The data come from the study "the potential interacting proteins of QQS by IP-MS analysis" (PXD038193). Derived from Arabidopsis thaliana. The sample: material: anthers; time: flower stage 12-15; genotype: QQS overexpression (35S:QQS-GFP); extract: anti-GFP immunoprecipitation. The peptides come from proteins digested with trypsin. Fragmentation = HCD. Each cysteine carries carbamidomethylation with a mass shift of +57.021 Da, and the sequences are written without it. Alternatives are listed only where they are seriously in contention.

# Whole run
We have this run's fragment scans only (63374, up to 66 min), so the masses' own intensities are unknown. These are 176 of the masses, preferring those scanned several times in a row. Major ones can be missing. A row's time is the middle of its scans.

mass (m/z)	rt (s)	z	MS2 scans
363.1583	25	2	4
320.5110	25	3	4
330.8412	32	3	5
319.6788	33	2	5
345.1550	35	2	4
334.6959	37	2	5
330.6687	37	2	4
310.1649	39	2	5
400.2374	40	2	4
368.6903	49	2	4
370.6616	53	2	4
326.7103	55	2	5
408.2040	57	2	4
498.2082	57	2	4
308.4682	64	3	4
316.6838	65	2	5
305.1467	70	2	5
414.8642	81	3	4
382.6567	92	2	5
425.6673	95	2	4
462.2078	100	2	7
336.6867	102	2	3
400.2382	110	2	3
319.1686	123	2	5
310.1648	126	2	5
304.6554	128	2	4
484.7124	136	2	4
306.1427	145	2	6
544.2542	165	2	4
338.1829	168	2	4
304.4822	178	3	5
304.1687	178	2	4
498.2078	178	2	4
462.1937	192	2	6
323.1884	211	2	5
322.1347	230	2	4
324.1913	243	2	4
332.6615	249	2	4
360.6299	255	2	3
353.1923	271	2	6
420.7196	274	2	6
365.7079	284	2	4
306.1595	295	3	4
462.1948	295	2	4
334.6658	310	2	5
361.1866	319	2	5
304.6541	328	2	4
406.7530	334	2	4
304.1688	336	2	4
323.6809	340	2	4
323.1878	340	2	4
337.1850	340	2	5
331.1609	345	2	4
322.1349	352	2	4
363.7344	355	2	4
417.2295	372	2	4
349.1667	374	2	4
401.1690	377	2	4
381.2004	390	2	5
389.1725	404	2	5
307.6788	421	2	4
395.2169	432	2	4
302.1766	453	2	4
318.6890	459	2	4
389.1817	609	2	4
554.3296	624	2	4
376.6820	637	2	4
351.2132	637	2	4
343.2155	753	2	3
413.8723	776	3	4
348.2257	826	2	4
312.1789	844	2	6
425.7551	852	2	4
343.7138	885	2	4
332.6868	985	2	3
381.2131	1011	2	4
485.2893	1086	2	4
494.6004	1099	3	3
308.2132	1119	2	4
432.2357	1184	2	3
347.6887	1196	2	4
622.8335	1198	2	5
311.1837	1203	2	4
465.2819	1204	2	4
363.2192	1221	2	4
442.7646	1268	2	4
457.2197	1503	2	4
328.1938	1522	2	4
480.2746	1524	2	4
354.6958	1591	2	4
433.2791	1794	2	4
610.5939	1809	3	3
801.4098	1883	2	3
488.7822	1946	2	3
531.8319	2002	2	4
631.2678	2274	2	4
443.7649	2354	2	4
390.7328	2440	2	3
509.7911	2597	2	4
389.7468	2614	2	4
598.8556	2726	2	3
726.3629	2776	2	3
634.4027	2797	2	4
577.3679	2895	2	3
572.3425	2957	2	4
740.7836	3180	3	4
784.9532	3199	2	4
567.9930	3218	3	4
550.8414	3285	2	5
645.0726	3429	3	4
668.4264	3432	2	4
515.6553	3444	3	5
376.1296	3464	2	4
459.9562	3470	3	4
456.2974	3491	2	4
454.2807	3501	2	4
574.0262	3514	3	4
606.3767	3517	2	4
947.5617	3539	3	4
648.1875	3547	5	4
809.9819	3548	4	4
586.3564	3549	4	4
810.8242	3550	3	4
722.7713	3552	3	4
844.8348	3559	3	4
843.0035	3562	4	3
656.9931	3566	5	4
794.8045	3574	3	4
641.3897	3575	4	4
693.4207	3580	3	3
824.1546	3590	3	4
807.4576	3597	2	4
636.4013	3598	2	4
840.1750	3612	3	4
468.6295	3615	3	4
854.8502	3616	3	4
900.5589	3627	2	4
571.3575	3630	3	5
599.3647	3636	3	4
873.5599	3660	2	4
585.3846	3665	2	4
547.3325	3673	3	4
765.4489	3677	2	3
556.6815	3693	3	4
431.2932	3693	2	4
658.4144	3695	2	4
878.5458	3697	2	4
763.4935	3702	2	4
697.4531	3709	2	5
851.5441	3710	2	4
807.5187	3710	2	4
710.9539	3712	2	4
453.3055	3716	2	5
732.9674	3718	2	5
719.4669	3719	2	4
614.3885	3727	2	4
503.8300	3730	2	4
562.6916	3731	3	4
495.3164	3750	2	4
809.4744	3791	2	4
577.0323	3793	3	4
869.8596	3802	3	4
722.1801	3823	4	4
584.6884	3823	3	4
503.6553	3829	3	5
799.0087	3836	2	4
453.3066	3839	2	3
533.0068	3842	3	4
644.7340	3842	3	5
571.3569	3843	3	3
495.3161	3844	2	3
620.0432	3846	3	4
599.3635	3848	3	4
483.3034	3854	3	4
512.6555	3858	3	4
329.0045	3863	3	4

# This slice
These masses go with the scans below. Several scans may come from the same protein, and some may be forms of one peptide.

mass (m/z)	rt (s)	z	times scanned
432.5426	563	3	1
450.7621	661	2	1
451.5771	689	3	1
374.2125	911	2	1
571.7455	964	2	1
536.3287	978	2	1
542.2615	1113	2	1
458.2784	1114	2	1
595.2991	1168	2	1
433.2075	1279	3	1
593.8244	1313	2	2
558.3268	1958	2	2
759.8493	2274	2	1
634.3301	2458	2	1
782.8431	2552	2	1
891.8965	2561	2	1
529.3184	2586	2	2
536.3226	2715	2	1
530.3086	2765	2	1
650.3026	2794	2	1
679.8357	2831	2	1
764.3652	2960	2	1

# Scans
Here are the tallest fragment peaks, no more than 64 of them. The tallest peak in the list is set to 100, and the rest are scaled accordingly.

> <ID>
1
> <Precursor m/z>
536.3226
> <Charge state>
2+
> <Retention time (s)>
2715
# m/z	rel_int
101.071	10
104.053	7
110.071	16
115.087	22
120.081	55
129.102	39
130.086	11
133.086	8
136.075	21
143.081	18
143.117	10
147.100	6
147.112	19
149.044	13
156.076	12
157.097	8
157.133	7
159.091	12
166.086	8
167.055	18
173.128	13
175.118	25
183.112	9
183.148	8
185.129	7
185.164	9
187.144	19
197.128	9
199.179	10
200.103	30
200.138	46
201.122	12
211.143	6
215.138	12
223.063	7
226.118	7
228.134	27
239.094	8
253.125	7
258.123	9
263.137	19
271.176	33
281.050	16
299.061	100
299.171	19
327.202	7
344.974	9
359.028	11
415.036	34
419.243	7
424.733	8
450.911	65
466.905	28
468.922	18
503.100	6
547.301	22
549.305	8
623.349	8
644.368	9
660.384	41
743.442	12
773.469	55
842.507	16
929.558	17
Sequences that fit:
1. AAGVILQMIR | 99%
Fragment ions: Q immonium (101.07), M immonium (104.05), a2 (115.09), b2 (143.08), y1 (175.12), b3 (200.10), int AGV (228.13), y2-NH3 (271.18), b4 (299.17), y3 (419.24), y4 (547.30), y5 (660.38), y6 (773.47), y8 (929.56)

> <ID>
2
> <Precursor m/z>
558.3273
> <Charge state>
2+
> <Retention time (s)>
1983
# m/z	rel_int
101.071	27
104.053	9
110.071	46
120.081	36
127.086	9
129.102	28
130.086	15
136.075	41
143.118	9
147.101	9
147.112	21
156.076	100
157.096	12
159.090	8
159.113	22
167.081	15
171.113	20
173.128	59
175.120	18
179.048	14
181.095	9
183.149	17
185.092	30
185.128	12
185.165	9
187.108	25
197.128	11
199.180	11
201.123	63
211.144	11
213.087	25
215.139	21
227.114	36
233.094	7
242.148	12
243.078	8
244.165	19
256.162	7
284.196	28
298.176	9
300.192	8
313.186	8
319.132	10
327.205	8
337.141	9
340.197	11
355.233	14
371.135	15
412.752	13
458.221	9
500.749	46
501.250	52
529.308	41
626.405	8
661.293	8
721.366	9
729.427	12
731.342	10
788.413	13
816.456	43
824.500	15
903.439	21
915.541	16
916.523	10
Sequences that fit:
1. SLVSSLPASVR | 98%
Fragment ions: a2 (173.13), y1 (175.12), b2 (201.12), int SLP (298.18), b3 (300.19), y6-NH3²⁺ (313.19), y5 (529.31), y7 (729.43), y8 (816.46), y9 (915.54)

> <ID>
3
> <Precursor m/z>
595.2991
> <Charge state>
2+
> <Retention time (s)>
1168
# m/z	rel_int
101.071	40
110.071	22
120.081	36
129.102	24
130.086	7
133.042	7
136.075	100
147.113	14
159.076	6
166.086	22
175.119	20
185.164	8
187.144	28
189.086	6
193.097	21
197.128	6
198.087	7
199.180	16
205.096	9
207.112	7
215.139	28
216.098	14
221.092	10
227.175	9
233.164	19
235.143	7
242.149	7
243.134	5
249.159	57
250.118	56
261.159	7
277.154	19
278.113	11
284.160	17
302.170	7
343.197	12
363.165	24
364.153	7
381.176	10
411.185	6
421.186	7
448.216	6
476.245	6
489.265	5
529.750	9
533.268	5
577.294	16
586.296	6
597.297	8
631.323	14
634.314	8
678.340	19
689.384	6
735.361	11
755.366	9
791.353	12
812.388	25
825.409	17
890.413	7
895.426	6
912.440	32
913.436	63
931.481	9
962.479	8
Sequences that fit:
1. LYTGGTSSFTR | 99%
Fragment ions: F immonium (120.08), Y immonium (136.08), y1 (175.12), int TGG-H2O (198.09), int TGG (216.10), a2 (249.16), b2 (277.15), y9-H2O²⁺ (448.22), y10-H2O²⁺ (529.75), y5 (597.30), y7 (755.37), y8 (812.39), y9-H2O (895.43), y9 (913.44)

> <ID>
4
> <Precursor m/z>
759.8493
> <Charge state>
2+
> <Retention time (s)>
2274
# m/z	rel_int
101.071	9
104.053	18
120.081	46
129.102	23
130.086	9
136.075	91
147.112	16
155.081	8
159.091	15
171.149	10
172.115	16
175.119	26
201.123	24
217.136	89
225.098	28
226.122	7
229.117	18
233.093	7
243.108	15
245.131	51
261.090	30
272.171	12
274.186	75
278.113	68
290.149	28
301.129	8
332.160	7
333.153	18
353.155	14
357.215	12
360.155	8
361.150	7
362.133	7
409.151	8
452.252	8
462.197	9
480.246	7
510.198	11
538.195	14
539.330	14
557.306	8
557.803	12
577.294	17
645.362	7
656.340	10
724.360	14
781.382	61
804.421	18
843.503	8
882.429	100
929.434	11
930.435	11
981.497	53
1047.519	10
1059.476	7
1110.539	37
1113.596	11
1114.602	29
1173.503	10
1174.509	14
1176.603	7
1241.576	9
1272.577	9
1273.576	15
Sequences that fit:
1. GGYMEVTGFTSDVR | 99%
Fragment ions: M immonium (104.05), F immonium (120.08), Y immonium (136.08), y1 (175.12), int VT (201.12), int EV (229.12), int ME-CO (233.09), int ME (261.09), y2 (274.19), b3 (278.11), int MEV (360.16), b4 (409.15), a5 (510.20), b5 (538.20), y5 (577.29), y6 (724.36), y7 (781.38), y8 (882.43), y9 (981.50), y10 (1110.54), y11 (1241.58)
Likely also present: MIVDEGSEGFGFTK/2 at m/z 758.85, with y1 (147.11), b2 (245.13), y4 (452.25), y6 (656.34), y9 (929.43), y11 (1173.50), y12 (1272.58)

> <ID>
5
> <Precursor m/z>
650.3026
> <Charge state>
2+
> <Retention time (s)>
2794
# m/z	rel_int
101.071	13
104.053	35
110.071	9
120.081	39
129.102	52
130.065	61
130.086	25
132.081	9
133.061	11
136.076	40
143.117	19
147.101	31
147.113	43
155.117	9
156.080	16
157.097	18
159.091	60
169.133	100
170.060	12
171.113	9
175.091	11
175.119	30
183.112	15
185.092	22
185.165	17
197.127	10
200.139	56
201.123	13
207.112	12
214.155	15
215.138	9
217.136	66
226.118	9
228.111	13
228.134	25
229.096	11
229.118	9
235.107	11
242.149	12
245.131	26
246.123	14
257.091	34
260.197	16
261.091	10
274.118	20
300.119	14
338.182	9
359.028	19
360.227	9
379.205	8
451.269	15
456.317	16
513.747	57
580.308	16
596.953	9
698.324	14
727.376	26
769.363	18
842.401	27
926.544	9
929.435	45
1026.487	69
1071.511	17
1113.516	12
Sequences that fit:
1. WSPSDFELYR | 99%
Fragment ions: F immonium (120.08), Y immonium (136.08), W immonium (159.09), y1 (175.12), a2 (246.12), b2 (274.12), int PSD (300.12), y2 (338.18), y3 (451.27), y8²⁺ (513.75), y4 (580.31), y5 (727.38), y6 (842.40), y7 (929.44), y8 (1026.49), y9 (1113.52)

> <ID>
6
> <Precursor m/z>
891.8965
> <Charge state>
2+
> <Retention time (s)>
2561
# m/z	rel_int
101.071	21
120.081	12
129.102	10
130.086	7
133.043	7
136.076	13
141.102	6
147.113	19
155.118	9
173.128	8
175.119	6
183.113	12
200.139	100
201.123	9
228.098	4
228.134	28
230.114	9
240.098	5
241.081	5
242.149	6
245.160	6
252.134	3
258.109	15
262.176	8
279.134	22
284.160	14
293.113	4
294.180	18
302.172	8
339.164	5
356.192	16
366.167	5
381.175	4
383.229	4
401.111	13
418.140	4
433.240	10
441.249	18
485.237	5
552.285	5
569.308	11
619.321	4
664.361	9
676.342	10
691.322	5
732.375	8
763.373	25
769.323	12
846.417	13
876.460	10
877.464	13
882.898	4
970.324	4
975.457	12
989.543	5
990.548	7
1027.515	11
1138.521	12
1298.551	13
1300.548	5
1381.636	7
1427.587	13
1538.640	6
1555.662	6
Sequences that fit:
1. NIQECYENYQFFK | 99%
Fragment ions: Q immonium (101.07), F immonium (120.08), y1-H2O (129.10), y1-NH3 (130.09), C(cam) immonium (133.04), Y immonium (136.08), y1 (147.11), a2 (200.14), b2 (228.13), int QE-CO (230.11), int QE-H2O (240.10), int IQ (242.15), int QE (258.11), int YE (293.11), y2 (294.18), b3-NH3 (339.16), b3 (356.19), int QEC (418.14), y3 (441.25), b4 (485.24), y4-NH3 (552.29), y4 (569.31), y5 (732.38), y11-H2O²⁺ (769.32), y6 (846.42), precursor-H2O²⁺ (882.90), y7 (975.46), y8 (1138.52), y9 (1298.55), y10 (1427.59), y11-NH3 (1538.64), y11 (1555.66)

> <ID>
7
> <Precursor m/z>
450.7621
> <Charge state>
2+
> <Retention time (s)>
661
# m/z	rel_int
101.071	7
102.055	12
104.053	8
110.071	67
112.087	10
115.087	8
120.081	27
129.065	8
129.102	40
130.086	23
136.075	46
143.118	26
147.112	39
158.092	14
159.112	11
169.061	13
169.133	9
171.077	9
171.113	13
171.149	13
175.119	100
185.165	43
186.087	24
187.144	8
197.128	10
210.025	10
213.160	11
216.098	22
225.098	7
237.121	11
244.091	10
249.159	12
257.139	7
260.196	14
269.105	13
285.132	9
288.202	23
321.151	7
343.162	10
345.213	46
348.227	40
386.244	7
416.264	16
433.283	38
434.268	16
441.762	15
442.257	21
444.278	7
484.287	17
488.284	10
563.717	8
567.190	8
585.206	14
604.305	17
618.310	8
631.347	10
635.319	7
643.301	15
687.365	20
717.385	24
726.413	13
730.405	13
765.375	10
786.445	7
Sequences that fit:
1. IVNEVPTK selected as M+1 | 90%
Fragment ions: E immonium (102.06), y1-H2O (129.10), y1-NH3 (130.09), y1 (147.11), a2 (185.17), b2 (213.16), y3 (345.21), y4 (444.28), y6 (687.37)

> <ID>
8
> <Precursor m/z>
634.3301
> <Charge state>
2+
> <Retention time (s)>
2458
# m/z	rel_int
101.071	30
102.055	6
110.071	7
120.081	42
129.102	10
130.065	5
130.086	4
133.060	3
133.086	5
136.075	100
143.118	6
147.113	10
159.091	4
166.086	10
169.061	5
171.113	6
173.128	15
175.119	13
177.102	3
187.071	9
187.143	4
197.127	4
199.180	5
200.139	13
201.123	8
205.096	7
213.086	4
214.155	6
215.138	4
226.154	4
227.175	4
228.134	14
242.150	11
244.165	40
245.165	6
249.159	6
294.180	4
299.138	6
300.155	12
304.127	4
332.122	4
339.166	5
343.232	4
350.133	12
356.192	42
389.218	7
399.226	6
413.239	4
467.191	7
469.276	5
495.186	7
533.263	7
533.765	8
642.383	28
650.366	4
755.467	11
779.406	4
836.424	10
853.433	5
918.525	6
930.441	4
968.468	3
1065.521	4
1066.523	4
Sequences that fit:
1. EGYYIGIEVPK | 99%
Fragment ions: a1 (102.06), y1-H2O (129.10), y1-NH3 (130.09), Y immonium (136.08), y1 (147.11), b2-H2O (169.06), b2 (187.07), y2-H2O (226.15), y2 (244.17), int GIE (300.16), b3-H2O (332.12), y3 (343.23), b3 (350.13), int GIEV (399.23), int IGIE (413.24), b4-H2O (495.19), y6 (642.38), y7 (755.47), y8 (918.53)

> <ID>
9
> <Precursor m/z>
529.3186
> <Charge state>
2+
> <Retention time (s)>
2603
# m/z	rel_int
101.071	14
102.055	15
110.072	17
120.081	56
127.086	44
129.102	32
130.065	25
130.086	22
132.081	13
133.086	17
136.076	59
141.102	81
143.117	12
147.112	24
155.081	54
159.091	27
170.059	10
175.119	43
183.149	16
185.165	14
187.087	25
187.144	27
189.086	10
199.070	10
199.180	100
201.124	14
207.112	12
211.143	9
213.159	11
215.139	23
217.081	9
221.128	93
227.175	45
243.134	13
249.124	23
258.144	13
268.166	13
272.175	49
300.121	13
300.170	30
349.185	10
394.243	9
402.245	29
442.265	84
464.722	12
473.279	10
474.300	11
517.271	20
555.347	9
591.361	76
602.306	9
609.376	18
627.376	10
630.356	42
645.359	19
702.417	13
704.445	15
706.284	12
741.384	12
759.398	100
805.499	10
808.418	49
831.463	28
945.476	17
Sequences that fit:
1. LLEFLPPTK | 99%
Fragment ions: E immonium (102.06), F immonium (120.08), y1-H2O (129.10), y1-NH3 (130.09), y1 (147.11), a2 (199.18), b2 (227.18), y4 (442.27), y5 (555.35), y6 (702.42), y7 (831.46)

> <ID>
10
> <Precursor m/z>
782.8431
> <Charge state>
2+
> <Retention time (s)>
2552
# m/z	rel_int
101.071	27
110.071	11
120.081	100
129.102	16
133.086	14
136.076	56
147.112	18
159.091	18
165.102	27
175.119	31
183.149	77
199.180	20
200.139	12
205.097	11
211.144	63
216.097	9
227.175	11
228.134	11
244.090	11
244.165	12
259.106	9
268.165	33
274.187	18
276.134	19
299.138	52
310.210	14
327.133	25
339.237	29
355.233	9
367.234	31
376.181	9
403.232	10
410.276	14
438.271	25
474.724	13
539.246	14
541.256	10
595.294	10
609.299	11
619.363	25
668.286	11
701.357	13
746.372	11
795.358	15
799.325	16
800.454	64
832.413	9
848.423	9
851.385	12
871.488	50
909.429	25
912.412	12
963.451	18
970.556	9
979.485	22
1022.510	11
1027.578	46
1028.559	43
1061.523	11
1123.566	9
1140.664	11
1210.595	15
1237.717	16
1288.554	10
Sequences that fit:
1. FQDNFLMEYNDK selected as M+1 | 95%
Fragment ions: Q immonium (101.07), F immonium (120.08), y1-H2O (129.10), Y immonium (136.08), y1 (147.11), b2-NH3 (259.11), b2 (276.13), y3 (376.18), y4 (539.25), y5 (668.29), y6 (799.33), y7 (912.41), y10 (1288.55)

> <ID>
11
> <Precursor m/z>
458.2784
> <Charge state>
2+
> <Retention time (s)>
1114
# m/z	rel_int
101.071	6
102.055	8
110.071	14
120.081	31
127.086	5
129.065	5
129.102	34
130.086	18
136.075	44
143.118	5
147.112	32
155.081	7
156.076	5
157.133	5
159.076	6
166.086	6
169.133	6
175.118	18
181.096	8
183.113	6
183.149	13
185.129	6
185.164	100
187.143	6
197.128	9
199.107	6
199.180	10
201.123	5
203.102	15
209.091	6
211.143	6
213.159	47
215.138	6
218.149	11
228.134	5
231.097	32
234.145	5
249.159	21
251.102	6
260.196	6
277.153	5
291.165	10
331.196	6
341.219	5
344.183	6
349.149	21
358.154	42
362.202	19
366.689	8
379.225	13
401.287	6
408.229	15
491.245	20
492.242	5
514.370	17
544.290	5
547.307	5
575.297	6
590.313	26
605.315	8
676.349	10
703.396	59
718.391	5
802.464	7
Sequences that fit:
1. LVIVEAGSK | 99%
Fragment ions: E immonium (102.06), y1-H2O (129.10), y1-NH3 (130.09), y1 (147.11), a2 (185.16), b2 (213.16), y2 (234.15), y3 (291.17), y4 (362.20), y5 (491.25), y6 (590.31), y7 (703.40), y8 (802.46)

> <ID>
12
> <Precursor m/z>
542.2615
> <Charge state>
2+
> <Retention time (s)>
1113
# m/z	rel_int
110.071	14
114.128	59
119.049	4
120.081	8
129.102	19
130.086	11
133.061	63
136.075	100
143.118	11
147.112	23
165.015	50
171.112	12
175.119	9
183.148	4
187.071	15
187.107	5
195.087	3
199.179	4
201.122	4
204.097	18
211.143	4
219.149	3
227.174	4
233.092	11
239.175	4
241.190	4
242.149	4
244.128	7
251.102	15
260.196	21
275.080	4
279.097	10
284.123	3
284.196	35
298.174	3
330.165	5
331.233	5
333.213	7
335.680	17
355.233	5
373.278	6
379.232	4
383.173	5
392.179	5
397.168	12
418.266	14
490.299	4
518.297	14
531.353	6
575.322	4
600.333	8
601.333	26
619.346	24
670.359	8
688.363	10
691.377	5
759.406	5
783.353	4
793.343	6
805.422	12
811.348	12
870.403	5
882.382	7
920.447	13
Sequences that fit:
1. YDNCISAIK | 99%
Fragment ions: y1-H2O (129.10), y1-NH3 (130.09), Y immonium (136.08), y1 (147.11), y4-NH3²⁺ (201.12), a2 (251.10), y2 (260.20), b2 (279.10), y3 (331.23), y4 (418.27), y5 (531.35), y6 (691.38), y7 (805.42), y8 (920.45)

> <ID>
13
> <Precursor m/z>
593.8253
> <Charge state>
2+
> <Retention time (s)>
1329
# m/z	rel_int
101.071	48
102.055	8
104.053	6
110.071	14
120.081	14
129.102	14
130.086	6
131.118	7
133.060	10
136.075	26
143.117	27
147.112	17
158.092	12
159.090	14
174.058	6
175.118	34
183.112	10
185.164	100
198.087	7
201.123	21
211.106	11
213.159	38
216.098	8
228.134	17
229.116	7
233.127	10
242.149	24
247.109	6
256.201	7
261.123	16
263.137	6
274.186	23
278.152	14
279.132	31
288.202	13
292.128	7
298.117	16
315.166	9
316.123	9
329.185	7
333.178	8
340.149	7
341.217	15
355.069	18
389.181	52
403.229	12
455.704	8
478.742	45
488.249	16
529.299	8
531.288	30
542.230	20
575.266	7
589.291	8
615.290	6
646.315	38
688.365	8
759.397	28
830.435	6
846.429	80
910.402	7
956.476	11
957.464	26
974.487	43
Sequences that fit:
1. VLQSLDQEVR | 99%
Fragment ions: Q immonium (101.07), E immonium (102.06), y1-NH3 (158.09), y1 (175.12), int SL-H2O (183.11), a2 (185.16), int QS-H2O (198.09), int SL (201.12), b2 (213.16), int QS (216.10), int LD (229.12), int LQ (242.15), y2 (274.19), b3 (341.22), y3 (403.23), y8-H2O²⁺ (478.74), y4 (531.29), y5 (646.32), y6 (759.40), y7 (846.43), y8-H2O (956.48), y8-NH3 (957.46), y8 (974.49)

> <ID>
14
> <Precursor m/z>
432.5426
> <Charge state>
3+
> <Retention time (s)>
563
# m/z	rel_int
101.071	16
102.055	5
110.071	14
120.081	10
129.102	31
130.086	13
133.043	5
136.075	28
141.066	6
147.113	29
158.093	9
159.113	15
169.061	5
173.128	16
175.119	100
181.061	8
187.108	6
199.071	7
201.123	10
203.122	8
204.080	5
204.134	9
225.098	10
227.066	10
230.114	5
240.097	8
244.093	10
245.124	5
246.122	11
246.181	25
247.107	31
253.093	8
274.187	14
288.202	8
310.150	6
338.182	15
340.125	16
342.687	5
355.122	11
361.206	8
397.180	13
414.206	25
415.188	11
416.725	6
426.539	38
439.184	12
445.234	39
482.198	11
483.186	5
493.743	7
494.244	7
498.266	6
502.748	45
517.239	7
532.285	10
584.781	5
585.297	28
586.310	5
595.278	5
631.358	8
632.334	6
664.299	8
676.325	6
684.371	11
Sequences that fit:
1. QYDGSGRPYPR | 98%
Fragment ions: a1 (101.07), Y immonium (136.08), y1-NH3 (158.09), y1 (175.12), y7²⁺ (416.73), precursor-H2O³⁺ (426.54), y8²⁺ (445.23), y9-H2O²⁺ (493.74), y9-H2O²⁺ isotope (494.24), y9²⁺ (502.75), y4 (532.29)

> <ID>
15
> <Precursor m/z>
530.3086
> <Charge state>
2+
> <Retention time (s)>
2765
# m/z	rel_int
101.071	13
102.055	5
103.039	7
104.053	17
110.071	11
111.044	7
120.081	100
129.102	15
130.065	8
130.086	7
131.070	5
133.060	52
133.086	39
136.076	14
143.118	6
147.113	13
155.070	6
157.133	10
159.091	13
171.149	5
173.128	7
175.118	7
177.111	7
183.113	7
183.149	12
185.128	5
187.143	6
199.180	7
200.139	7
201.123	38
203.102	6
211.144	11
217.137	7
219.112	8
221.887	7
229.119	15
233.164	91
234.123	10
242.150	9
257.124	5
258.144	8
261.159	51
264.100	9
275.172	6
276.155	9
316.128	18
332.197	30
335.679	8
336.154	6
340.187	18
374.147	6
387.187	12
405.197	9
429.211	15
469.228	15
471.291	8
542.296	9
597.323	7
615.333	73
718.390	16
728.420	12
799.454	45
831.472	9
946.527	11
Sequences that fit:
1. LFALPLEEK | 99%
Fragment ions: E immonium (102.06), F immonium (120.08), y1-H2O (129.10), y1-NH3 (130.09), y1 (147.11), int AL-CO (157.13), int LP-CO (183.15), int AL (185.13), int LP (211.14), int FA (219.11), a2 (233.16), y2-H2O (258.14), b2 (261.16), y2 (276.16), b3 (332.20), int PLE (340.19), y3-H2O (387.19), y3 (405.20), int PLEE (469.23), y5-H2O (597.32), y5 (615.33), y6 (728.42), y7 (799.45), y8 (946.53)

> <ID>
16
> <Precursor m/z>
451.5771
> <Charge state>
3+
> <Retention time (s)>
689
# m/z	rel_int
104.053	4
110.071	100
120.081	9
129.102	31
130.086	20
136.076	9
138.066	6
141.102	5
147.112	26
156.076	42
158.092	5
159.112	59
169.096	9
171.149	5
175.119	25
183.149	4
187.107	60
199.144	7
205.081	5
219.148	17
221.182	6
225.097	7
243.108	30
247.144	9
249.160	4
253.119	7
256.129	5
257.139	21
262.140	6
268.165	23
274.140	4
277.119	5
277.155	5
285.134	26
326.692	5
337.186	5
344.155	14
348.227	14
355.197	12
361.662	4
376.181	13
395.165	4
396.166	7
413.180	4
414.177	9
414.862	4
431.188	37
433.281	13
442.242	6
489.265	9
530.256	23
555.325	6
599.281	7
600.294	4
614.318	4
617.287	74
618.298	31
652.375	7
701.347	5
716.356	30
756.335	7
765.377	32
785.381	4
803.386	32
Sequences that fit:
1. KGELEGSPLTGHK | 90%
Fragment ions: H immonium (110.07), y1-H2O (129.10), y1-NH3 (130.09), y1 (147.11), b2-NH3 (169.10), y6²⁺ (326.69), y4 (442.24), y5 (555.33), b6 (614.32), y6 (652.38), b7 (701.35)
Likely also present: HFEIGGDK/2 at m/z 451.72, with y2 (262.14), b2 (285.13), y4 (376.18), b3 (414.18), y5 (489.27), b7 (756.34), y7 (765.38)

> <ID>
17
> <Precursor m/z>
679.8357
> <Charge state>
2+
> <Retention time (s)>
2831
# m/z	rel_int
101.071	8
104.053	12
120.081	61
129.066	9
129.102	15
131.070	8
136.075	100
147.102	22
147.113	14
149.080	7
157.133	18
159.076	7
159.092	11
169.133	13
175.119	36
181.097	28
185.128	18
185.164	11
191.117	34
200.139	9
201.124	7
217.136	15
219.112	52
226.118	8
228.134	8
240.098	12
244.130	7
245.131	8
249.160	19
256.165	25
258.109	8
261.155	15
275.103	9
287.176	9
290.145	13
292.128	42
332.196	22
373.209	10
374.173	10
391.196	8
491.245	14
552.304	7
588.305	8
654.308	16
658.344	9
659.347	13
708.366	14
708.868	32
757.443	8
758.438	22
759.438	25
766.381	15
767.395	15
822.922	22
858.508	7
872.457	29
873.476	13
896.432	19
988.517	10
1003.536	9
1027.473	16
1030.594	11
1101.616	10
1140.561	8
Sequences that fit:
1. FALMEIYTENK | 99%
Fragment ions: M immonium (104.05), F immonium (120.08), y1-H2O (129.10), Y immonium (136.08), y1 (147.11), a2 (191.12), b2 (219.11), y2-NH3 (244.13), y2 (261.16), b3 (332.20), int LME (374.17), y4 (491.25), y5 (654.31), y6 (767.40), y7 (896.43), y8 (1027.47), y9 (1140.56)

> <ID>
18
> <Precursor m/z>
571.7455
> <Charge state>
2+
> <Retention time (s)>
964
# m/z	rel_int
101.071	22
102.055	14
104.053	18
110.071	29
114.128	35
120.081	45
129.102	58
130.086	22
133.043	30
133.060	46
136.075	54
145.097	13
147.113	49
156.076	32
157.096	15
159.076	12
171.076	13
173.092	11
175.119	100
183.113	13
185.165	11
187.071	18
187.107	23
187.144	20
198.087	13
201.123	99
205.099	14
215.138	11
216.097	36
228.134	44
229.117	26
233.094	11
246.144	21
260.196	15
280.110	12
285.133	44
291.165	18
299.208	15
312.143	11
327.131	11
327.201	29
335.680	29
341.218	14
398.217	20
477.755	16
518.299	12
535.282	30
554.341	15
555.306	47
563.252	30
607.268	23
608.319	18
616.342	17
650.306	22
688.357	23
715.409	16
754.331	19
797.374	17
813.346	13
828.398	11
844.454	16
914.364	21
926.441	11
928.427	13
Sequences that fit:
1. DICFSNDGSK | 99%
Fragment ions: F immonium (120.08), y1-H2O (129.10), y1-NH3 (130.09), C(cam) immonium (133.04), y1 (147.11), a2 (201.12), b2 (229.12), y3 (291.17), y6 (607.27), y7 (754.33), y8 (914.36)

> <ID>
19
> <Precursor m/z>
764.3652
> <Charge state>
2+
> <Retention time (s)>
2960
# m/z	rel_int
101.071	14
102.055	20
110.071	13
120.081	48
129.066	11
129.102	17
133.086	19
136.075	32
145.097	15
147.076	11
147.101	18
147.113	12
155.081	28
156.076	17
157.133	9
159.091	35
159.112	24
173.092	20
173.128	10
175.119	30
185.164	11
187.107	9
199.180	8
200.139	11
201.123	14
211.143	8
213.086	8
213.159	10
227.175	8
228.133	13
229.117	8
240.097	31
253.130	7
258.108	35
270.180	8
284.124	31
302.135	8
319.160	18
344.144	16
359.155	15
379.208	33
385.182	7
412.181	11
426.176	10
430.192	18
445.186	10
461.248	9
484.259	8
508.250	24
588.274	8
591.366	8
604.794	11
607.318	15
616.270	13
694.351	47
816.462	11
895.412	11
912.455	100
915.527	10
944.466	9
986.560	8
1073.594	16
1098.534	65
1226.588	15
Sequences that fit:
1. ATEQWFASVEGFR | 99%
Fragment ions: Q immonium (101.07), E immonium (102.06), F immonium (120.08), a2 (145.10), b2-H2O (155.08), W immonium (159.09), int SV-CO (159.11), b2 (173.09), y1 (175.12), int SV (187.11), int VE-CO (201.12), int VE (229.12), int EQ-H2O (240.10), int EQ (258.11), b3-H2O (284.12), b3 (302.14), int TEQ (359.16), y3 (379.21), b4-H2O (412.18), b4 (430.19), y4 (508.25), a5 (588.27), y10-H2O²⁺ (604.79), y5 (607.32), b5 (616.27), y6 (694.35), y8 (912.46), y9 (1098.53), y10 (1226.59)

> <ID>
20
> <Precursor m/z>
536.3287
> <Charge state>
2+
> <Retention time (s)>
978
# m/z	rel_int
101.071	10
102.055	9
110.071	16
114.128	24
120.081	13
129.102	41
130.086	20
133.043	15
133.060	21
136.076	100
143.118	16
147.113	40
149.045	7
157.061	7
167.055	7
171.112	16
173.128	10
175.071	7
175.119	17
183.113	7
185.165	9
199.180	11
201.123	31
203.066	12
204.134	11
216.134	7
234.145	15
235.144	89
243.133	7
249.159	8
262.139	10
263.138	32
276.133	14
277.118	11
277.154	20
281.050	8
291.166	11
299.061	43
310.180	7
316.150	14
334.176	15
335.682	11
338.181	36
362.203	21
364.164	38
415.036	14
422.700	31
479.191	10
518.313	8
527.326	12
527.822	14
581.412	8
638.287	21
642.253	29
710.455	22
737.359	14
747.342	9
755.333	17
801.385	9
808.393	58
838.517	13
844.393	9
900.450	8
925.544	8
Relative to scan 11, this peptide measures about 156.10 Da heavier. The peaks in common include that scan's y1, y2, y3 and y4.
Sequences that fit:
1. RLVIVEAGSK | 99%
Fragment ions: E immonium (102.06), y1-H2O (129.10), y1-NH3 (130.09), y1 (147.11), y2-H2O (216.13), y2 (234.15), y3 (291.17), y4 (362.20), precursor-H2O²⁺ (527.33), precursor-H2O²⁺ isotope (527.82), b5 (581.41), b6 (710.46), b8 (838.52), b9 (925.54)
Likely also present: SDIIYDCGK/2 at m/z 535.74, with b2 (203.07), y2 (204.13), b3 (316.15), y3 (364.16), y4 (479.19), y5 (642.25), y6 (755.33)

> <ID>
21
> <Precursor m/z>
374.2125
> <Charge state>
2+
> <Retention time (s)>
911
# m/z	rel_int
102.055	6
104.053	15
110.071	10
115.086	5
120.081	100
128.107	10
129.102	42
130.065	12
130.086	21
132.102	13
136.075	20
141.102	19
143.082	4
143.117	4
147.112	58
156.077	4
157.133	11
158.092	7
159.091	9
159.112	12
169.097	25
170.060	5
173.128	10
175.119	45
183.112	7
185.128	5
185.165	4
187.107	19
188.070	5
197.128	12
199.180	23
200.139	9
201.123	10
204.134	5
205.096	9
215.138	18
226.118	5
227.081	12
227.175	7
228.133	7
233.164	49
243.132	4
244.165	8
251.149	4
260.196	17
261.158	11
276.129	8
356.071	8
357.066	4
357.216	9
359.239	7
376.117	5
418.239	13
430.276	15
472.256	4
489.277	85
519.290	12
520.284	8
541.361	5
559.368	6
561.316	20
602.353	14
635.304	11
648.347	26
Sequences that fit:
1. VSMAIAR | 99%
Fragment ions: M immonium (104.05), y1-NH3 (158.09), a2 (159.11), b2-H2O (169.10), y1 (175.12), b2 (187.11), y3 (359.24), y4 (430.28), y5 (561.32), y6 (648.35)

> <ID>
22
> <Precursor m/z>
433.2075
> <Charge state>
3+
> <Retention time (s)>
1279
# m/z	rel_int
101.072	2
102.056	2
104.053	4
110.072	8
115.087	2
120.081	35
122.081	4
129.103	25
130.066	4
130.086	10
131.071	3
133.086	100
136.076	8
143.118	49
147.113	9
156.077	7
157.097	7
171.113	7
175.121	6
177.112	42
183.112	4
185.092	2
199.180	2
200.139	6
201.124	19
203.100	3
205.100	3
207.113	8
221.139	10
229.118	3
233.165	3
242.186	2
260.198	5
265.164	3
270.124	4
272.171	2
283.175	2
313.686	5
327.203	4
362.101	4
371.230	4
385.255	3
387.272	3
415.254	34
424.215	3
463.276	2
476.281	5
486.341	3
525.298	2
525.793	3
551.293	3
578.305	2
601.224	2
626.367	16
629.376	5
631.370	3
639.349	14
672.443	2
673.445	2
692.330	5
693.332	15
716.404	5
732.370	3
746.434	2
Sequences that fit:
1. TTESFAEHFTK | 55%
Fragment ions: E immonium (102.06), H immonium (110.07), F immonium (120.08), y1-H2O (129.10), y1-NH3 (130.09), y1 (147.11), b2-H2O (185.09), b2 (203.10), y6 (732.37)

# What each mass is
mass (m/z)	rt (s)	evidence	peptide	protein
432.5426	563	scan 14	QYDGSGRPYPR	SNF4
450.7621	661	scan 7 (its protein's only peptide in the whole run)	IVNEVPTK selected as M+1	RH46 (rests on one peptide)
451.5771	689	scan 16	KGELEGSPLTGHK	NLE1
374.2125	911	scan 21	VSMAIAR	Fe2OG dioxygenase domain-containing protein (A0A654EG28)
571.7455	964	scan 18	DICFSNDGSK	Pre-mRNA-processing factor 17 (Q9XIJ3)
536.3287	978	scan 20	RLVIVEAGSK	SNF4
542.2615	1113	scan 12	YDNCISAIK	At3g15590
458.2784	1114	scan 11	LVIVEAGSK	SNF4
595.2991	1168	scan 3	LYTGGTSSFTR	OVA2
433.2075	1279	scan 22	TTESFAEHFTK (uncertain)	hypothetical protein (A0A7G2E065), if the peptide is right
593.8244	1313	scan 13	VLQSLDQEVR	OVA2
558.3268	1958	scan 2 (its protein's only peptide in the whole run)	SLVSSLPASVR	Phosphatidate cytidylyltransferase, mitochondrial (A0A654FIA1) (rests on one peptide)
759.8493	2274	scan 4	GGYMEVTGFTSDVR	ALAAT1 (or a close relative)
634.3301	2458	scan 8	EGYYIGIEVPK	Fe2OG dioxygenase domain-containing protein (A0A654EG28)
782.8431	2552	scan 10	FQDNFLMEYNDK selected as M+1	CSN6A
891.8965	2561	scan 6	NIQECYENYQFFK	OVA2
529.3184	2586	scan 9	LLEFLPPTK	hypothetical protein (A0A7G2E065)
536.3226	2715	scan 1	AAGVILQMIR	RuvB-like helicase (A0A178UA55)
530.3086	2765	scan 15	LFALPLEEK	Fe2OG dioxygenase domain-containing protein (A0A654EG28)
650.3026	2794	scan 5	WSPSDFELYR	RDP1
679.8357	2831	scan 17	FALMEIYTENK	At3g15590
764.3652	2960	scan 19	ATEQWFASVEGFR	OVA2

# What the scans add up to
- Scans 3, 6, 13 and 19: 4 peptides of Isoleucine--tRNA ligase, chloroplastic/mitochondrial (OVA2, Q8RXK8). These scans cover residues 203-212, 538-550, 827-839 and 864-874 of its 1093 residues.
- Scans 8, 15 and 21: 3 peptides of Fe2OG dioxygenase domain-containing protein (At1g35190, A0A654EG28). These scans cover residues 61-69, 101-111 and 149-155 of its 329 residues.
- Scans 11, 14 and 20: 3 peptides of Sucrose nonfermenting 4-like protein (SNF4, Q944A6). These scans cover residues 252-262 and 460-469 of its 487 residues.
- Scans 12 and 17: 2 peptides of Pentatricopeptide repeat-containing protein At3g15590, mitochondrial (At3g15590, Q9LRP6). These scans cover residues 413-421 and 452-462 of its 610 residues.